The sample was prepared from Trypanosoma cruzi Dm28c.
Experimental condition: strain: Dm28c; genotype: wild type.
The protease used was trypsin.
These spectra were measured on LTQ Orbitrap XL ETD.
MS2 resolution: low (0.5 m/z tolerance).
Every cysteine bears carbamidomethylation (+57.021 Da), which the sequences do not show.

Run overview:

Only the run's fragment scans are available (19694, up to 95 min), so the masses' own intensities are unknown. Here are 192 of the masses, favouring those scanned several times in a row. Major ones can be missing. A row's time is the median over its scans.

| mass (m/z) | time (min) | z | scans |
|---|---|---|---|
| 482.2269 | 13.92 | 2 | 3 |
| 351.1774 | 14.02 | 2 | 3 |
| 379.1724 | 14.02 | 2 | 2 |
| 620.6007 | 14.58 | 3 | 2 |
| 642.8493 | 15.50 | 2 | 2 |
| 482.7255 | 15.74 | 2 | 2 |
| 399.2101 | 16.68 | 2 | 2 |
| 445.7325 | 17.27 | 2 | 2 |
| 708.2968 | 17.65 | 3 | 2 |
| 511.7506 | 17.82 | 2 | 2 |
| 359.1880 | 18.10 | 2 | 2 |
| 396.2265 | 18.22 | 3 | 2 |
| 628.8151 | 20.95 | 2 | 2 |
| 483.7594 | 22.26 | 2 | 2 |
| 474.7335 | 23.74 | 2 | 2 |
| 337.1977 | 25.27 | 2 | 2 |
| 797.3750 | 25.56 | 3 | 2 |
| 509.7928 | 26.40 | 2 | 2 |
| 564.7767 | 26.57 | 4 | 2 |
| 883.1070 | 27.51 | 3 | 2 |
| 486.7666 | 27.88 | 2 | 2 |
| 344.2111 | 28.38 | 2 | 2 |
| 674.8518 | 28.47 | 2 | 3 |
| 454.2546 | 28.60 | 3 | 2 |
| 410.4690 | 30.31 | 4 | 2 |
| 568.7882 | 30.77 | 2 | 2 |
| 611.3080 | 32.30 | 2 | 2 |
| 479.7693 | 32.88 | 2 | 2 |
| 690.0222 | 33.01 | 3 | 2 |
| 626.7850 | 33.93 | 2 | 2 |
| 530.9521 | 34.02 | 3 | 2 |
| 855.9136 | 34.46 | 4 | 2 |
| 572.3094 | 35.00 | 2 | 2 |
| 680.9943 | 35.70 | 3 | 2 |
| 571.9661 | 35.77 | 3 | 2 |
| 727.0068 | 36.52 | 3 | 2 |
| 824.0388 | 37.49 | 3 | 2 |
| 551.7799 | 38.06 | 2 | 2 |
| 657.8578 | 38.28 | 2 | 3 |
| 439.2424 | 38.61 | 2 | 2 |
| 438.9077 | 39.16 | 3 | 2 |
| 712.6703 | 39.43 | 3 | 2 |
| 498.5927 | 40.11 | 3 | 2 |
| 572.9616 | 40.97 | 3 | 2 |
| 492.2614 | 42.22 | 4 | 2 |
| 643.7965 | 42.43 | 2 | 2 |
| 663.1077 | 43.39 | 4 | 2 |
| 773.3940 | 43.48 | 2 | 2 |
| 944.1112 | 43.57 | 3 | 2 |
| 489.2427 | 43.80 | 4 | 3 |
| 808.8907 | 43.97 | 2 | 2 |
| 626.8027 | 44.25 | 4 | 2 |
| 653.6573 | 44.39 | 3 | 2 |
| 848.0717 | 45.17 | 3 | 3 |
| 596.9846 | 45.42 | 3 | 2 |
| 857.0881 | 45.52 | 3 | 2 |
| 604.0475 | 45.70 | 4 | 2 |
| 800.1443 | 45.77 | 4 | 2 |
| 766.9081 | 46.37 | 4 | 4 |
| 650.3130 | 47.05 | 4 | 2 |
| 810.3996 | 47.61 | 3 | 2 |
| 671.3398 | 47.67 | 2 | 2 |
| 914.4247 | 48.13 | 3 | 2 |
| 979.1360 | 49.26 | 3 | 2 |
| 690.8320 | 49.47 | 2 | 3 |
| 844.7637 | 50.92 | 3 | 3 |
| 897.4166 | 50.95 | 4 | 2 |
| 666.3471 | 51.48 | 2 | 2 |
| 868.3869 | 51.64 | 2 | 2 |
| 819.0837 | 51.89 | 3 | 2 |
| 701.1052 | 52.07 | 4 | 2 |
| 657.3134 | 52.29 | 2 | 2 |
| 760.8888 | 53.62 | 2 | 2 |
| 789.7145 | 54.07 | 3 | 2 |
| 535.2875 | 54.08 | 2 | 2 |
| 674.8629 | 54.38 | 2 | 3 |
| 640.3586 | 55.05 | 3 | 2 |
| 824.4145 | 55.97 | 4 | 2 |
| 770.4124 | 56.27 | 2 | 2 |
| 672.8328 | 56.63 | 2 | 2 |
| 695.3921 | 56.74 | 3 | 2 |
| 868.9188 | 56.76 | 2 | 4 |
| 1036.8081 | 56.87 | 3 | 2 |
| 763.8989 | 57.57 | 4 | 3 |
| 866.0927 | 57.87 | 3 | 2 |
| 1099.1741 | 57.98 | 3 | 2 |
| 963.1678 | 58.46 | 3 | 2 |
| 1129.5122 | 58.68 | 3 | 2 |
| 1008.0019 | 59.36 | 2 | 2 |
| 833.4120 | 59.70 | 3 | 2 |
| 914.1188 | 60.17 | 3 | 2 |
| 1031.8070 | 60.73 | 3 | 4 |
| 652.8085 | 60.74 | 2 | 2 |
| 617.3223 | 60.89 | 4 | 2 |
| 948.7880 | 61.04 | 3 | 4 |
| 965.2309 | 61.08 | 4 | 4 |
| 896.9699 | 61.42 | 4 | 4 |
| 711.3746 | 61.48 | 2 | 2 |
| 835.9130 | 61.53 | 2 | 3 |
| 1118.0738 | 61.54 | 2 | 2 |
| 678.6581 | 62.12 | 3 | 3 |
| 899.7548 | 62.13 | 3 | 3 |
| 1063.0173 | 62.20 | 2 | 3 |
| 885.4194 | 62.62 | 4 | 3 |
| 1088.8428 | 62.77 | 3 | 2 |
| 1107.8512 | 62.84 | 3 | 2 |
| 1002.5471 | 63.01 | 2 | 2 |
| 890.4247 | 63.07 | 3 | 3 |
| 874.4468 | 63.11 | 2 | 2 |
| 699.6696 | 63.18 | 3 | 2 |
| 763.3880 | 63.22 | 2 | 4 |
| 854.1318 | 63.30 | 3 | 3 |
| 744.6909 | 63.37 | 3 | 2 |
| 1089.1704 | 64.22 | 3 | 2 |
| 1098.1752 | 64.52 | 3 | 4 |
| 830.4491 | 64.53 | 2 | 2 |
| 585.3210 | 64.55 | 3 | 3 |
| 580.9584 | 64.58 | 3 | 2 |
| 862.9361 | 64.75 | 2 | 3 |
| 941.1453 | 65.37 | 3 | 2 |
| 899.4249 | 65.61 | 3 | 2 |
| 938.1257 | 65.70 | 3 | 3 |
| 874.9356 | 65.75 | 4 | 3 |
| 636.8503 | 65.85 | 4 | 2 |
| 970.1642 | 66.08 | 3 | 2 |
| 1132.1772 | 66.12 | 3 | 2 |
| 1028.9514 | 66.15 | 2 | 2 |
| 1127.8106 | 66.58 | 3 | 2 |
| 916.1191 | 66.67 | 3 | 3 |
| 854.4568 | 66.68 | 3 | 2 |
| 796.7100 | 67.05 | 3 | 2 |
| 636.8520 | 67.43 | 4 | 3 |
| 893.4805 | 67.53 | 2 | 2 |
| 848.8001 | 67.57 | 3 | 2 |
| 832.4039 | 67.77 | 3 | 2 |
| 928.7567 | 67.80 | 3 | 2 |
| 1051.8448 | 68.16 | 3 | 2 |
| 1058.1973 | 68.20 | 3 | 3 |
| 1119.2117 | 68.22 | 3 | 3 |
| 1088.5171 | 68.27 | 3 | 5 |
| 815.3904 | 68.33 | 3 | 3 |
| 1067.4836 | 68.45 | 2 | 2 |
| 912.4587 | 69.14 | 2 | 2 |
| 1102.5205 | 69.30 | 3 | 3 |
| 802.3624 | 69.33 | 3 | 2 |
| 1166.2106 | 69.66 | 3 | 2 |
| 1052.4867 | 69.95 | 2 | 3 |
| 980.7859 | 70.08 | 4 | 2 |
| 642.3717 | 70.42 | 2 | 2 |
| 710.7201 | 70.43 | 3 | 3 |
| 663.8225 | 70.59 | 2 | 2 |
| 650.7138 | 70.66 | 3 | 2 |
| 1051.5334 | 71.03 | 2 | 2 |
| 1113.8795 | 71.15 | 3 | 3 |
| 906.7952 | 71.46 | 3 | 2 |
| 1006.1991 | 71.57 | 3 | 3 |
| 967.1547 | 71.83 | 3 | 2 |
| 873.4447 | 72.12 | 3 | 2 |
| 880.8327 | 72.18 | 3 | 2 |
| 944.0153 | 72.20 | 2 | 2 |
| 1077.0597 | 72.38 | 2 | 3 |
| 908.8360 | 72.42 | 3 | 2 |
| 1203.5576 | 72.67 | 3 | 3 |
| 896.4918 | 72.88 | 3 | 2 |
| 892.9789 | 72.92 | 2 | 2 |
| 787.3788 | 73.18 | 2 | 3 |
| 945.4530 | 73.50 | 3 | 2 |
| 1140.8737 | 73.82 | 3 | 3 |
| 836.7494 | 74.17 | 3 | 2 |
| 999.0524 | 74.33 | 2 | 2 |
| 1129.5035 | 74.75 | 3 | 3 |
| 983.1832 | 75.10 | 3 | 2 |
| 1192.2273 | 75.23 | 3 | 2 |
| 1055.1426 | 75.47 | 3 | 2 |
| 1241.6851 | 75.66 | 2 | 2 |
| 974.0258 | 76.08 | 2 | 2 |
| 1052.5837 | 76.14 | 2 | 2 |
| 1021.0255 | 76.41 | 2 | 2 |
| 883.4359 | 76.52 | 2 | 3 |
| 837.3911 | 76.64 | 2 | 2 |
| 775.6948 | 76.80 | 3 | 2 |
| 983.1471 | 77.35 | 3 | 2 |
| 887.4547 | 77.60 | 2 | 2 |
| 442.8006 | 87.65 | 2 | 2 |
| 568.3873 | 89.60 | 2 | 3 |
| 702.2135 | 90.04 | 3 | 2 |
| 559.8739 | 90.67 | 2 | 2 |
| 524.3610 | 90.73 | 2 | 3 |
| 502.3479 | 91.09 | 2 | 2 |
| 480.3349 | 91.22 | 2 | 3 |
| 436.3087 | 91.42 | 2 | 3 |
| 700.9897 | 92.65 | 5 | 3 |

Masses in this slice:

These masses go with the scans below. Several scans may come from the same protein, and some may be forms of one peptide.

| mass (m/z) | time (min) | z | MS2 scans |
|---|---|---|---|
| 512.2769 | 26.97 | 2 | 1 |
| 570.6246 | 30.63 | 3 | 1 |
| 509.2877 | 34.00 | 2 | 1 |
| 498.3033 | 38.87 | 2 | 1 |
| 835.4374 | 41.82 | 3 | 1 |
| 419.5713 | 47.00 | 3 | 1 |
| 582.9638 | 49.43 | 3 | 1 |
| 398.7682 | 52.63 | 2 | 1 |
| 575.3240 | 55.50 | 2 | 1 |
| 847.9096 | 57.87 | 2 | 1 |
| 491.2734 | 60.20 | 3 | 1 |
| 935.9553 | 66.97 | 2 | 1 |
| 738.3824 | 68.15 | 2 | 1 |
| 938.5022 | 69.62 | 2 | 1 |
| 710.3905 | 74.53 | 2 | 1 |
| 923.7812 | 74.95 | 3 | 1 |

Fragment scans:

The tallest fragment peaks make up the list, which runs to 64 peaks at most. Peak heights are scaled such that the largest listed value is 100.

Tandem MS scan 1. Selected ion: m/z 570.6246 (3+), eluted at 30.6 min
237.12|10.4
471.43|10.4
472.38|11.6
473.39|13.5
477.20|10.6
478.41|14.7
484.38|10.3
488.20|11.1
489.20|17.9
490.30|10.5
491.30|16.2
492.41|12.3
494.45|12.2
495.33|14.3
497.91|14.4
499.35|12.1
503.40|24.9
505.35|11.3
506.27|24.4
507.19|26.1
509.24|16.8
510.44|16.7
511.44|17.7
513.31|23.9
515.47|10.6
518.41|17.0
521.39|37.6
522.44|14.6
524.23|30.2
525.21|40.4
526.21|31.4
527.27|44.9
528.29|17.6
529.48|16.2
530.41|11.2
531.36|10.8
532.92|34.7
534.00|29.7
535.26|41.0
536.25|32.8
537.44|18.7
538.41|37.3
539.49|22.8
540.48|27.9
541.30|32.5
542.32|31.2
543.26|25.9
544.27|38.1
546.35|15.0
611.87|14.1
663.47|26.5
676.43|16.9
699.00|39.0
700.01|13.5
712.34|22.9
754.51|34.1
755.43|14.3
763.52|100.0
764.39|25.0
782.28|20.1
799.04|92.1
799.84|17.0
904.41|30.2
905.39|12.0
What each peak is: 712.34: y6+; 478.41: y8++ +DK; 663.47: y11++ +LKE; 699.00: y12++ +A; 763.52: y13++ +E; 799.04: y14++ +A
Match: IAEALKEDKYTEGDK - 99%
Protein: Regulatory subunit of protein kinase a-like protein (TCDM_02777, V5DLV2)

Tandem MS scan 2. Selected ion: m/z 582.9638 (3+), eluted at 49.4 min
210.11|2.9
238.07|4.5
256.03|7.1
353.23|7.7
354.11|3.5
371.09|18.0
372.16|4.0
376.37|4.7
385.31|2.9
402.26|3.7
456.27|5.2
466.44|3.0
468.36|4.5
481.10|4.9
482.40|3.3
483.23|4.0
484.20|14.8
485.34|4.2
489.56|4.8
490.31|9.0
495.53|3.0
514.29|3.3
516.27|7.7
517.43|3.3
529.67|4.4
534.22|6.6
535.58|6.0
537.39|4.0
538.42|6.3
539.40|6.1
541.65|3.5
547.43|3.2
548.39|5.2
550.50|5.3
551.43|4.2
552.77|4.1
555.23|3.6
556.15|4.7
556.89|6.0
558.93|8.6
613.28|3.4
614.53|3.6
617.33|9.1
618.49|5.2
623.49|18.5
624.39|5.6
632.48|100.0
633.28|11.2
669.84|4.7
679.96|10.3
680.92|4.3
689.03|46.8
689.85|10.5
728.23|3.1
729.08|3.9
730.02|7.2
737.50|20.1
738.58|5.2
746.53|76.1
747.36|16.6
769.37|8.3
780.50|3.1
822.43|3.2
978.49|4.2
What each peak is: none made
Match: unidentified

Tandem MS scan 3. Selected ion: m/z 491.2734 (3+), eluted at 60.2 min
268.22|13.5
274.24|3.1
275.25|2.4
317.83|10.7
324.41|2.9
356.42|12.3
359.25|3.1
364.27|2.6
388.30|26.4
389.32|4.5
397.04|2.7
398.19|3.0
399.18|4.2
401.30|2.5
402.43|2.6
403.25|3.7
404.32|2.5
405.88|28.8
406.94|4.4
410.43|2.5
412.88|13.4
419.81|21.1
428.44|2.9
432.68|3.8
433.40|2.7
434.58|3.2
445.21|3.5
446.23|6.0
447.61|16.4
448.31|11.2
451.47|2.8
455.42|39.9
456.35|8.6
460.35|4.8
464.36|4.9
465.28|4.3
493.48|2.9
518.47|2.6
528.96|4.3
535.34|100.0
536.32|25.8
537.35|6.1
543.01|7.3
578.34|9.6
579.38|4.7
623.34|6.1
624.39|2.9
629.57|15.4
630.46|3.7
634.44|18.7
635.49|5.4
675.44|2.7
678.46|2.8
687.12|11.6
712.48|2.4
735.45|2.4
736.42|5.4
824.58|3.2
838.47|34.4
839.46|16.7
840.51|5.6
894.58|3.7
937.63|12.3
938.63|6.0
What each peak is: 274.24: y2+ +VR; 388.30: y3+ +N; 535.34: y4+ +F; 268.22: y4++; 634.44: y5+ +V; 317.83: y5++; 894.58: y7+ +PY; 447.61: y7++; 629.57: y10++ +LHI; 687.12: y11++ +D; 578.34: b5+; 675.44: b6+ +P; 838.47: b7+ +Y; 419.81: b7++; 937.63: b8+ +V; 389.32: y3+ iso1; 536.32: y4+ iso1; 579.38: b5+ iso1; 635.49: y5+ iso1; 839.46: b7+ iso1; 938.63: b8+ iso1
Match: VDLHIPYVFNVR - 99%
Protein: C-5 sterol desaturase (TCDM_05525, V5DER6)

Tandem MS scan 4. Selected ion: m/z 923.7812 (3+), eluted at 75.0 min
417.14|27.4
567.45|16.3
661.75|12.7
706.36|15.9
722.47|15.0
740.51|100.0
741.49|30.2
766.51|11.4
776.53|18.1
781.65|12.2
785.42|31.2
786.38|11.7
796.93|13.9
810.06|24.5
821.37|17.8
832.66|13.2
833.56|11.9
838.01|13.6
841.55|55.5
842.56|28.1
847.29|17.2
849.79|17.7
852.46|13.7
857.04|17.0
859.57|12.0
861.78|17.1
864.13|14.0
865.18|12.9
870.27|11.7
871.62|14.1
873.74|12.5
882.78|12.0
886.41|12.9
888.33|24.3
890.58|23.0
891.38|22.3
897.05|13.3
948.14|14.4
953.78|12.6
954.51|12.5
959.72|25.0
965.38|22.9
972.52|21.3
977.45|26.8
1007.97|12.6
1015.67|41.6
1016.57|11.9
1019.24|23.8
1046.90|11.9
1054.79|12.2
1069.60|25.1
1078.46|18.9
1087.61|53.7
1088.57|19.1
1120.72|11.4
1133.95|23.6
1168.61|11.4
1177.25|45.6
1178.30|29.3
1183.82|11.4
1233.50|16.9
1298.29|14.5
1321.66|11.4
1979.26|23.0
What each peak is: 417.14: y3+ +EIR; 740.51: y6+ +PLI; 841.55: y7+ +T; 972.52: y8+ +M; 1087.61: y9+ +D; 897.05: y15++; 953.78: y16++ +L; 1019.24: y17++ +M; 1054.79: y18++ +A; 977.45: b9+; 1078.46: b10+ +T; 785.42: b14++; 965.38: b17++ +IDM; 1015.67: b18++ +T; 1120.72: b20++ +PL; 1177.25: b21++ +I; 1298.29: b23++ +EI; 954.51: y8-H2O+; 1069.60: y9-H2O+; 847.29: b8-NH3+; 776.53: b14-H2O++; 890.58: b16-H2O++; 722.47: y12++ or y6-H2O+; 741.49: y6+ iso1; 842.56: y7+ iso1; 1088.57: y9+ iso1
Match: ASQNTCAMLTTFNEIDMTPLIEIR - 90%
Protein: dihydrolipoyllysine-residue succinyltransferase (TCDM_06392, V5DCU5)

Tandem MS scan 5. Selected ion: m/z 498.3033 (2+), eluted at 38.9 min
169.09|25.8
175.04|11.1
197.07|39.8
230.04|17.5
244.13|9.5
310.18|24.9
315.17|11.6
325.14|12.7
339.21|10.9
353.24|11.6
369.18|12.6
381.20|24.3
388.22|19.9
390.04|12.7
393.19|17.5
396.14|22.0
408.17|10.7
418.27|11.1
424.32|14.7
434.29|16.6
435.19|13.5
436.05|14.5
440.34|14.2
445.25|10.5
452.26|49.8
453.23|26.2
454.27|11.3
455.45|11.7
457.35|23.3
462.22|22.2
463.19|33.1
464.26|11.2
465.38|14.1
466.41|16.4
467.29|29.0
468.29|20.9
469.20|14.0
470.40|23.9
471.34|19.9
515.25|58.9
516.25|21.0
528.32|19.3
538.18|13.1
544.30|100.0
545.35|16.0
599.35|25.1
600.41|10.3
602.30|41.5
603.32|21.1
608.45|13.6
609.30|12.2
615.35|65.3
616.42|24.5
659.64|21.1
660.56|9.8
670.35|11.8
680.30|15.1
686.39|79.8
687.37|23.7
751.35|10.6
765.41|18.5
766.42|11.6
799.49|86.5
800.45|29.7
What each peak is: 175.04: y1+ +R; 388.22: y3+ +VN; 544.30: y5+ +GV; 615.35: y6+ +A; 686.39: y7+ +A; 799.49: y8+ +I; 197.07: b2+ +PV; 310.18: b3+ +I; 381.20: b4+ +A; 452.26: b5+ +A; 608.45: b7+ +GV; 434.29: b5-H2O+; 169.09: a2+; 353.24: a4+; 545.35: y5+ iso1; 616.42: y6+ iso1; 687.37: y7+ iso1; 800.45: y8+ iso1
Match: PVIAAGVVNR - 99%
Protein: Coatomer subunit delta (TCDM_03841, V5BI39)

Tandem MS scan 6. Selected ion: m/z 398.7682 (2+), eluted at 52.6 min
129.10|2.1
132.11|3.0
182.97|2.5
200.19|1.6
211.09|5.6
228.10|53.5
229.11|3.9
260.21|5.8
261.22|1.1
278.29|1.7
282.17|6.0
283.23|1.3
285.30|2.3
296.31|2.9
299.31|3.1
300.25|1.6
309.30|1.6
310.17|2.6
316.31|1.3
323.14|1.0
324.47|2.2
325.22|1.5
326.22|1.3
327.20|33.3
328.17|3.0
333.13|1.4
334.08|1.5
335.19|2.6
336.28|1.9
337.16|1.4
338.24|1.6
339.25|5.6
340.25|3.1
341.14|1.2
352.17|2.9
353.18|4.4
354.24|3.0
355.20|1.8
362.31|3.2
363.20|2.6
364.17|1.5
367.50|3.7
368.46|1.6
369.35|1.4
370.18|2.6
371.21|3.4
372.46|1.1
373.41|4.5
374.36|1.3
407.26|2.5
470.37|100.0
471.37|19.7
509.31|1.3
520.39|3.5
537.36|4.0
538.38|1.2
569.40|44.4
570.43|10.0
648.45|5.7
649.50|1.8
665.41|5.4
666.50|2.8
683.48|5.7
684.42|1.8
What each peak is: 132.11: y1+ +L; 260.21: y2+ +K; 373.41: y3+ +L; 470.37: y4+ +P; 569.40: y5+ +V; 683.48: y6+ +N; 228.10: b2+ +LN; 327.20: b3+ +V; 537.36: b5+ +PL; 665.41: b6+ +K; 211.09: b2-NH3+; 310.17: b3-NH3+; 407.26: b4-NH3+; 520.39: b5-NH3+; 648.45: b6-NH3+; 299.31: a3+; 374.36: y3+ iso1; 471.37: y4+ iso1; 538.38: b5+ iso1; 570.43: y5+ iso1; 649.50: b6-NH3+ iso1; 684.42: y6+ iso1
Match: LNVPLKL - 99%
Protein: Regulatory subunit of protein kinase a-like protein (TCDM_02777, V5DLV2)

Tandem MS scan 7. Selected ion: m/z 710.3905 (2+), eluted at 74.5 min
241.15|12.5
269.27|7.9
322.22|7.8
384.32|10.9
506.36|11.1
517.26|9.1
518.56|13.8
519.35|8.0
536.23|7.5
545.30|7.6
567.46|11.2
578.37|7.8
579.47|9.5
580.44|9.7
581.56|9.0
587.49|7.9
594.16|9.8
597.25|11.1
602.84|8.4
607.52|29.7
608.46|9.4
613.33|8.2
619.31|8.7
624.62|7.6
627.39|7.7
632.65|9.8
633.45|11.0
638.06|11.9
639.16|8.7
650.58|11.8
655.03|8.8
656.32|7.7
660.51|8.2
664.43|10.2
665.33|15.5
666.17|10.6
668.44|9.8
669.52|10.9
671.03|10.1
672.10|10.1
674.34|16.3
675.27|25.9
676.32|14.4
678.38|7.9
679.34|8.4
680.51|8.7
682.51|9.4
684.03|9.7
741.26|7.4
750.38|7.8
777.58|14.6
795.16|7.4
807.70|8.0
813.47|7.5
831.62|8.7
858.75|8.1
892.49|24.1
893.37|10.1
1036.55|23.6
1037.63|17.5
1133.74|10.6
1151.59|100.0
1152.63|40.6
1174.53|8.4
What each peak is: 506.36: y4+; 607.52: y5+ +T; 777.58: y7+ +AV; 892.49: y8+ +D; 1036.55: y10+ +GS; 1151.59: y11+ +D; 269.27: b2+ +[Acetyl]-LI; 384.32: b3+ +D; 813.47: b8+; 1174.53: b11+ +TFL; 241.15: a2+; 608.46: y5+ iso1; 893.37: y8+ iso1; 1037.63: y10+ iso1; 1152.63: y11+ iso1
Match: [Acetyl]-LIDGSDAVTFLVK - 75%
Protein: dihydrolipoyllysine-residue succinyltransferase (TCDM_06392, V5DCU5), if the peptide is right

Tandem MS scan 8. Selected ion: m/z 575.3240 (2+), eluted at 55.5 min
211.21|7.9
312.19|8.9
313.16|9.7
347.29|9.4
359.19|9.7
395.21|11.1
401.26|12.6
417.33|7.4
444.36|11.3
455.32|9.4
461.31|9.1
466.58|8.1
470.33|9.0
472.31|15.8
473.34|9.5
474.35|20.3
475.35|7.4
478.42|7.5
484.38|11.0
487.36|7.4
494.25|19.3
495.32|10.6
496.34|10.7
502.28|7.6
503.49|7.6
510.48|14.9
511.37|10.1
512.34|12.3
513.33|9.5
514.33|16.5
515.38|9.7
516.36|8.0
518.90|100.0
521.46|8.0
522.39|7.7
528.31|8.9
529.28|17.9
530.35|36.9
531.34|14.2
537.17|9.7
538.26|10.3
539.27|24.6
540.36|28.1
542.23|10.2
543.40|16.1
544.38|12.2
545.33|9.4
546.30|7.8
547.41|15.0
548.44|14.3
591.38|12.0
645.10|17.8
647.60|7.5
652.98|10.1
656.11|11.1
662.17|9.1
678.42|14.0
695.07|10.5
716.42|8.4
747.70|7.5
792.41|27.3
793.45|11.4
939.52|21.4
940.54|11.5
What each peak is: 395.21: y3+ +YGR; 494.25: y4+ +V; 678.42: y6+ +IA; 792.41: y7+ +N; 939.52: y8+ +F; 470.33: y8++; 518.90: y9++ +P; 211.21: b2+ +IP; 472.31: b4+ +FN; 455.32: b4-NH3+; 444.36: a4+; 793.45: y7+ iso1; 940.54: y8+ iso1
Match: IPFNIAVYGR - 90%
Protein: Uncharacterized protein (TCDM_08965, V5AR59)

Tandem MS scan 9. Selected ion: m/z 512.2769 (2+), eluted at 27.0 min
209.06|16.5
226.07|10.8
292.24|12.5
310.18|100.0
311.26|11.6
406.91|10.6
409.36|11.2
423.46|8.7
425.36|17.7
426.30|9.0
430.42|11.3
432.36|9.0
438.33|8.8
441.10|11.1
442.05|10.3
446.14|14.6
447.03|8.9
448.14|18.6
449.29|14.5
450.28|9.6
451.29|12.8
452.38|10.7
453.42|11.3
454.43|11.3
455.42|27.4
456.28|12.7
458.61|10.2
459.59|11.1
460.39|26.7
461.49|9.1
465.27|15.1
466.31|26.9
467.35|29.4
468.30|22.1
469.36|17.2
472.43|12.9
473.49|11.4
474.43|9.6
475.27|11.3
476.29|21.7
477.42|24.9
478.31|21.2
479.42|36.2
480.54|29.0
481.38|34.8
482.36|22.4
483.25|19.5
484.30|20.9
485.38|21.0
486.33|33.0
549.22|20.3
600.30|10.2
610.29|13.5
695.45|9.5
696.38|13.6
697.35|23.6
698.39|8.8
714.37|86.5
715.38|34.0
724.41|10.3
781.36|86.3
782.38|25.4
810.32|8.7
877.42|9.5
What each peak is: 310.18: y2+ +YK; 425.36: y3+ +D; 724.41: y6+ +SVI; 781.36: y7+ +G; 455.42: y8++ +K; 486.33: b5+; 714.37: b7+ +ID; 877.42: b8+ +Y; 226.07: b2-NH3+; 696.38: b7-H2O+; 697.35: b7-NH3+; 698.39: b7-NH3+ iso1; 715.38: b7+ iso1; 782.38: y7+ iso1
Match: NKGSVIDYK - 99%
Protein: Regulatory subunit of protein kinase a-like protein (TCDM_02777, V5DLV2)

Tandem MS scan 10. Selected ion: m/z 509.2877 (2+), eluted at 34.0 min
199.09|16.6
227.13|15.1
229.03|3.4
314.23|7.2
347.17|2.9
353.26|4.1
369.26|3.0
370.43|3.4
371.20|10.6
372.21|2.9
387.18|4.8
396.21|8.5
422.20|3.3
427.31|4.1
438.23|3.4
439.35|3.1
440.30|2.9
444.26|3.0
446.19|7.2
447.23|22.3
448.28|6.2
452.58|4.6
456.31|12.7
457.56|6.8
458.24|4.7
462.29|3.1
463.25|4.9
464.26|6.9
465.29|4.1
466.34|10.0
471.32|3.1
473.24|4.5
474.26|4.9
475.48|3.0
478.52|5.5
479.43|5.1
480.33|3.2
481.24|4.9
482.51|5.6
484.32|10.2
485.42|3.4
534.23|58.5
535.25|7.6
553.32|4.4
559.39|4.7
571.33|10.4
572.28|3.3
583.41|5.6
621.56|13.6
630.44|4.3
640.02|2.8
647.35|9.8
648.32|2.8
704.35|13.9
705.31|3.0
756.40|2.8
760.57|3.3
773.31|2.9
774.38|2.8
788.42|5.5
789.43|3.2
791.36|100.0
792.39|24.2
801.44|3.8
What each peak is: 447.23: y4+; 534.23: y5+ +S; 647.35: y6+ +I; 704.35: y7+ +G; 791.36: y8+ +S; 396.21: y8++; 227.13: b2+ +LI; 314.23: b3+ +S; 371.20: b4+ +G; 484.32: b5+ +I; 571.33: b6+ +S; 756.40: b8+ +GQ; 466.34: b5-H2O+; 553.32: b6-H2O+; 199.09: a2+; 456.31: a5+; 448.28: y4+ iso1; 485.42: b5+ iso1; 535.25: y5+ iso1; 572.28: b6+ iso1; 648.32: y6+ iso1; 705.31: y7+ iso1; 792.39: y8+ iso1
Match: LISGISGQSR - 99%
Protein: Regulatory subunit of protein kinase a-like protein (TCDM_02777, V5DLV2)

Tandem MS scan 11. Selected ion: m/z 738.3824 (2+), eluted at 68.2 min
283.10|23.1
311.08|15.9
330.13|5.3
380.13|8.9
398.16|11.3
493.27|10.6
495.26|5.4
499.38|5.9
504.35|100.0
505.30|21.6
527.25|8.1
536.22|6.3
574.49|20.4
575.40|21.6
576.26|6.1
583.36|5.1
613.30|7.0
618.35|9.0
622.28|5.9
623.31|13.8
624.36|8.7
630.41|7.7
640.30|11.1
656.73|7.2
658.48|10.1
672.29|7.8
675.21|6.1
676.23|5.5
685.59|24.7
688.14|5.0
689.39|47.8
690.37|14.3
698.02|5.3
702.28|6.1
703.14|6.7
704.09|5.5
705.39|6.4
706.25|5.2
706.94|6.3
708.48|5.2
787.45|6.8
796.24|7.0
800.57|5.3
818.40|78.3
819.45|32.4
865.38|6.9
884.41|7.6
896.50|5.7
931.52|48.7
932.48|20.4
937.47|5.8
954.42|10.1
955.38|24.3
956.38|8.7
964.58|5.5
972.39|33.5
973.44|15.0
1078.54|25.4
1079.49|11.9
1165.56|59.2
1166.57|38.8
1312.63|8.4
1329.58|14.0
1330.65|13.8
What each peak is: 504.35: y4+; 575.40: y5+ +A; 689.39: y6+ +N; 818.40: y7+ +E; 931.52: y8+ +L; 1078.54: y9+ +F; 1165.56: y10+ +S; 583.36: y10++; 1312.63: y11+ +F; 656.73: y11++; 311.08: b2+ +YF; 398.16: b3+ +S; 658.48: b5+ +FL; 787.45: b6+ +E; 972.39: b8+ +NA; 1329.58: b11+ +PFI; 672.29: y6-NH3+; 574.49: y10-H2O++; 380.13: b3-H2O+; 527.25: b4-H2O+; 640.30: b5-H2O+; 884.41: b7-NH3+; 954.42: b8-H2O+; 955.38: b8-NH3+; 283.10: a2+; 630.41: a5+; 505.30: y4+ iso1; 576.26: y5+ iso1; 690.37: y6+ iso1; 819.45: y7+ iso1; 932.48: y8+ iso1; 956.38: b8-NH3+ iso1; 973.44: b8+ iso1; 1079.49: y9+ iso1; 1166.57: y10+ iso1; 1330.65: b11+ iso1
Match: YFSFLENAPFIK - 99%
Protein: Regulatory subunit of protein kinase a-like protein (TCDM_02777, V5DLV2)

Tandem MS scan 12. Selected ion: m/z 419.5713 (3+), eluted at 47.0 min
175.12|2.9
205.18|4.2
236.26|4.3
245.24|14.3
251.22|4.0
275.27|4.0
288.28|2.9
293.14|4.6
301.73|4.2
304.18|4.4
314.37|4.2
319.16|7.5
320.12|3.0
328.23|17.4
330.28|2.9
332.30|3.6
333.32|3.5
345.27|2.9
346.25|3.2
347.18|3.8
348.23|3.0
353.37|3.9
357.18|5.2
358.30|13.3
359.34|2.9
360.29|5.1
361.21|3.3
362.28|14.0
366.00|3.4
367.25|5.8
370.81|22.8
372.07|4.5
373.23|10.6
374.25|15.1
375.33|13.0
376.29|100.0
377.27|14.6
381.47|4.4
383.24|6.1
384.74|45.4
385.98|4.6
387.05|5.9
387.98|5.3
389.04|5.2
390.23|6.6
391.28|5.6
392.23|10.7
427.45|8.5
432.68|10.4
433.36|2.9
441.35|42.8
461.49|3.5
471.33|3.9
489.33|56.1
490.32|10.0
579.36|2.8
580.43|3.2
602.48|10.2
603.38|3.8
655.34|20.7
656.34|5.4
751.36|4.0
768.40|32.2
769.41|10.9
What each peak is: 376.29: y4+; 489.33: y5+ +I; 245.24: y5++; 602.48: y6+ +L; 301.73: y6++; 251.22: b2+ +LH; 655.34: b5+ +FEQ; 328.23: b5++; 768.40: b6+ +L; 384.74: b6++; 441.35: b7++ +I; 358.30: y4-H2O+; 359.34: y4-H2O+ iso1; 377.27: y4+ iso1; 490.32: y5+ iso1; 603.38: y6+ iso1; 656.34: b5+ iso1; 769.41: b6+ iso1
Match: LHFEQLIGTAK - 99%
Protein: Regulatory subunit of protein kinase a-like protein (TCDM_02777, V5DLV2)

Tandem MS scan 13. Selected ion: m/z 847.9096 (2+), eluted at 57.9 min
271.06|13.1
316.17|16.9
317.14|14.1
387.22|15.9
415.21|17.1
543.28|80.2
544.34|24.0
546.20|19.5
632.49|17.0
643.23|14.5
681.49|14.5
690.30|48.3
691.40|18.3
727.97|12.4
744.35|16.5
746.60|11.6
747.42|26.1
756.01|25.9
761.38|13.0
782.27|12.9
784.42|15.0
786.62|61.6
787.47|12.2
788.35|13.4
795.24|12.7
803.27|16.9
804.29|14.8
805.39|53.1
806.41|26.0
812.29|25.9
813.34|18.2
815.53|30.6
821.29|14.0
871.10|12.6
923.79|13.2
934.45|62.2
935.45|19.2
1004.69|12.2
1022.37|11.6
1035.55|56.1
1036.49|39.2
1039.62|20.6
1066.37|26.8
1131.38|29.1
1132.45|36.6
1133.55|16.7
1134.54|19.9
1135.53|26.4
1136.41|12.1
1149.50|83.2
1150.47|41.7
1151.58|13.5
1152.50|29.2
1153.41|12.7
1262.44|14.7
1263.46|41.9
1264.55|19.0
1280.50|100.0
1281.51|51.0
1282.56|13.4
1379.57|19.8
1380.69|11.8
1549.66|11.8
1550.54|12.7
What each peak is: 543.28: y5+; 690.30: y6+ +F; 805.39: y7+ +D; 934.45: y8+ +E; 1035.55: y9+ +T; 1149.50: y10+ +N; 1280.50: y11+ +M; 1379.57: y12+ +V; 756.01: y13++ +M; 316.17: b3+ +LAM; 415.21: b4+ +V; 546.20: b5+ +M; 761.38: b7+ +NT; 1152.50: b10+ +EDF; 788.35: y7-NH3+; 1132.45: y10-NH3+; 643.23: b6-NH3+; 744.35: b7-NH3+; 1134.54: b10-H2O+; 1135.53: b10-NH3+; 387.22: a4+; 544.34: y5+ iso1; 691.40: y6+ iso1; 806.41: y7+ iso1; 935.45: y8+ iso1; 1036.49: y9+ iso1; 1133.55: y10-NH3+ iso1; 1136.41: b10-NH3+ iso1; 1150.47: y10+ iso1; 1153.41: b10+ iso1; 1281.51: y11+ iso1; 1380.69: y12+ iso1
Match: LAMVMNTEDFPEGIK - 99%
Protein: Regulatory subunit of protein kinase a-like protein (TCDM_02777, V5DLV2)

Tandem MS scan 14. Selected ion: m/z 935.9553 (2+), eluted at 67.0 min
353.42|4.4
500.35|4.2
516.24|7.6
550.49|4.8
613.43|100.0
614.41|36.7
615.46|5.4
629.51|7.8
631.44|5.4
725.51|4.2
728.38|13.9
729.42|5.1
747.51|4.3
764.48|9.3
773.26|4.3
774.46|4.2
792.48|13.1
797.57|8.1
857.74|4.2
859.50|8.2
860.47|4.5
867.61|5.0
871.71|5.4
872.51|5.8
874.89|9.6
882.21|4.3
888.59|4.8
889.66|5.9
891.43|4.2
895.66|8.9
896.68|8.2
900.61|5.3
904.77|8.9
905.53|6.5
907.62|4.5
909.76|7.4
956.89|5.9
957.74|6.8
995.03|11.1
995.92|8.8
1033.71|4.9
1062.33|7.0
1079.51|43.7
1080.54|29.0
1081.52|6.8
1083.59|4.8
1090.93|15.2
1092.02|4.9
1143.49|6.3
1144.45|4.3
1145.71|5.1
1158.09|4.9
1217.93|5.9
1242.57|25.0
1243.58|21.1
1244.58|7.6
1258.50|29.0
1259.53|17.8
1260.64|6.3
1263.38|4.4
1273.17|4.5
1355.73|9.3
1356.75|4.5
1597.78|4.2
What each peak is: 613.43: y5+; 728.38: y6+ +D; 859.50: y7+ +M; 1079.51: y9+ +YG; 1242.57: y10+ +Y; 1355.73: y11+ +L; 629.51: b5+; 792.48: b6+ +Y; 1143.49: b9+ +YGM; 1258.50: b10+ +D; 1597.78: b13+ +PLE; 764.48: a6+; 614.41: y5+ iso1; 729.42: y6+ iso1; 860.47: y7+ iso1; 1080.54: y9+ iso1; 1144.45: b9+ iso1; 1243.58: y10+ iso1; 1259.53: b10+ iso1; 1356.75: y11+ iso1
Match: [Gln->pyro-Glu]-QKFELYYGMDPLEVR - 99%
Protein: Rhomboid-like protein (TCDM_05679, V5DEG5)

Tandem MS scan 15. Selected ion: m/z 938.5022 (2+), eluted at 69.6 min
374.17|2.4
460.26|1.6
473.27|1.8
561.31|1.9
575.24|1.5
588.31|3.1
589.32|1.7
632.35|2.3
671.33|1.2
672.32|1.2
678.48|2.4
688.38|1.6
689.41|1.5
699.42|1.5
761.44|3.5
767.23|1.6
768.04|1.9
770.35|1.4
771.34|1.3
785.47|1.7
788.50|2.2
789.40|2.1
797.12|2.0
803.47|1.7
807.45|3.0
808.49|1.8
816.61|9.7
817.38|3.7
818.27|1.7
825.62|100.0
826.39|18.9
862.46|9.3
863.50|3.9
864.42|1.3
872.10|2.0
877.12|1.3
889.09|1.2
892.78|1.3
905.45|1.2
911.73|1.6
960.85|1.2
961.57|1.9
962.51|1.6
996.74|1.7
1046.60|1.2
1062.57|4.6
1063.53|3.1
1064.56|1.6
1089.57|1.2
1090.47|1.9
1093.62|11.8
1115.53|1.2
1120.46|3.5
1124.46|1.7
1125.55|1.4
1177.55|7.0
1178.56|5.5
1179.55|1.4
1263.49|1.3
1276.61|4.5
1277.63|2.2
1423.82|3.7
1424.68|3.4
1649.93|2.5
What each peak is: 460.26: y4+; 561.31: y5+ +T; 632.35: y6+ +A; 761.44: y7+ +E; 862.46: y8+ +T; 1062.57: y10+ +TV; 1177.55: y11+ +D; 1276.61: y12+ +V; 1423.82: y13+ +F; 1649.93: y15+ +PE; 825.62: y15++; 816.61: y15-H2O++; 863.50: y8+ iso1; 1063.53: y10+ iso1; 1178.56: y11+ iso1; 1277.63: y12+ iso1; 1424.68: y13+ iso1
Match: LIPEFVDTVTEATLEAK - 99%
Protein: Coatomer subunit delta (TCDM_03841, V5BI39)

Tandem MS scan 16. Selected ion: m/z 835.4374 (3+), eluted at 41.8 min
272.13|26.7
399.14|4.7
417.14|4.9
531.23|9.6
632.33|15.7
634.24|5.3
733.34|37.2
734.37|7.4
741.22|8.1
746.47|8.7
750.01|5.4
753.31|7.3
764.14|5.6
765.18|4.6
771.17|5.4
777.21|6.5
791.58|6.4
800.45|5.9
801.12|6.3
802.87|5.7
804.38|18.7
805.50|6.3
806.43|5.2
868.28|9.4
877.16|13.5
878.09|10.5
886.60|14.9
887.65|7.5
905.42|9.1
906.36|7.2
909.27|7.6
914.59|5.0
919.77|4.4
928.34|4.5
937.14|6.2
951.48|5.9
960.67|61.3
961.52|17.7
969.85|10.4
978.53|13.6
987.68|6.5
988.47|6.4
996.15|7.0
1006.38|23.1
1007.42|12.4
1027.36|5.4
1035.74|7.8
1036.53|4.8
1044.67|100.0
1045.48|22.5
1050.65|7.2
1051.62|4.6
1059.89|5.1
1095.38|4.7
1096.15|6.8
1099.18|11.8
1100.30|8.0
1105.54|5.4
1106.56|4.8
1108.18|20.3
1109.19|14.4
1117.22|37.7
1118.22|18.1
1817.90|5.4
What each peak is: 272.13: y2+ +PR; 531.23: y5+ +GSD; 632.33: y6+ +T; 733.34: y7+ +T; 804.38: y8+ +A; 905.42: y9+ +T; 1006.38: y10+ +T; 1105.54: y11+ +V; 764.14: y15++; 960.67: y19++; 996.15: y20++ +A; 1044.67: y21++ +P; 417.14: b4+; 753.31: b8+; 978.53: b10+ +PK; 750.01: b15++; 800.45: b16++ +T; 886.60: b18++ +TA; 937.14: b19++ +T; 1117.22: b23++; 951.48: y19-H2O++; 1035.74: y21-H2O++; 399.14: b4-H2O+; 791.58: b16-H2O++; 1050.65: b22-H2O++; 1108.18: b23-H2O++; 741.22: b15-H2O++ or b15-NH3++; 734.37: y7+ iso1; 805.50: y8+ iso1; 1007.42: y10+ iso1; 1106.56: y11+ iso1
Match: SVETPAPAPKPPQVVTTATTGSDPR - 99%
Protein: dihydrolipoyllysine-residue succinyltransferase (TCDM_06392, V5DCU5)

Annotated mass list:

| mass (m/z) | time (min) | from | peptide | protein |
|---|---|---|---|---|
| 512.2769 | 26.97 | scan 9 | NKGSVIDYK | Regulatory subunit of protein kinase a-like protein (V5DLV2) |
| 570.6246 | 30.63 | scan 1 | IAEALKEDKYTEGDK | Regulatory subunit of protein kinase a-like protein (V5DLV2) |
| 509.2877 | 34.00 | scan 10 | LISGISGQSR | Regulatory subunit of protein kinase a-like protein (V5DLV2) |
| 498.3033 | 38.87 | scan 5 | PVIAAGVVNR | Coatomer subunit delta (V5BI39) |
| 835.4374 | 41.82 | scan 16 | SVETPAPAPKPPQVVTTATTGSDPR | dihydrolipoyllysine-residue succinyltransferase (V5DCU5) |
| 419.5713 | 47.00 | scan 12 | LHFEQLIGTAK | Regulatory subunit of protein kinase a-like protein (V5DLV2) |
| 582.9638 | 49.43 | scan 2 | unlabelled | - |
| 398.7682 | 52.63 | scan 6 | LNVPLKL | Regulatory subunit of protein kinase a-like protein (V5DLV2) |
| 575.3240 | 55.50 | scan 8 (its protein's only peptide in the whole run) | IPFNIAVYGR | Uncharacterized protein (V5AR59) (rests on one peptide) |
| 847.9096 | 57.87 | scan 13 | LAMVMNTEDFPEGIK | Regulatory subunit of protein kinase a-like protein (V5DLV2) |
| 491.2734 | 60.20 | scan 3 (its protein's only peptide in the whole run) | VDLHIPYVFNVR | C-5 sterol desaturase (V5DER6) (rests on one peptide) |
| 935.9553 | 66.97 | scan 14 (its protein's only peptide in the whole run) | [Gln->pyro-Glu]-QKFELYYGMDPLEVR | Rhomboid-like protein (V5DEG5) (rests on one peptide) |
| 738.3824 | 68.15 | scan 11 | YFSFLENAPFIK | Regulatory subunit of protein kinase a-like protein (V5DLV2) |
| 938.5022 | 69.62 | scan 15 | LIPEFVDTVTEATLEAK | Coatomer subunit delta (V5BI39) |
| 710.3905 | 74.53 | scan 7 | [Acetyl]-LIDGSDAVTFLVK (uncertain) | dihydrolipoyllysine-residue succinyltransferase (V5DCU5), if the peptide is right |
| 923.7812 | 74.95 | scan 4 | ASQNTCAMLTTFNEIDMTPLIEIR | dihydrolipoyllysine-residue succinyltransferase (V5DCU5) |

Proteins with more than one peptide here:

- Scans 1, 6, 9, 10, 11, 12 and 13: 7 peptides of Regulatory subunit of protein kinase a-like protein (TCDM_02777, V5DLV2). These scans cover residues 54-63, 72-80, 289-303, 391-402, 412-426, 498-508 and 552-558 of its 558 residues.
- Scans 4 and 16: 2 peptides of dihydrolipoyllysine-residue succinyltransferase (TCDM_06392, V5DCU5). These scans cover residues 25-49 and 68-91 of its 280 residues. Scan 7 may belong here too.
- Scans 5 and 15: 2 peptides of Coatomer subunit delta (TCDM_03841, V5BI39). These scans cover residues 2-11 and 91-107 of its 539 residues.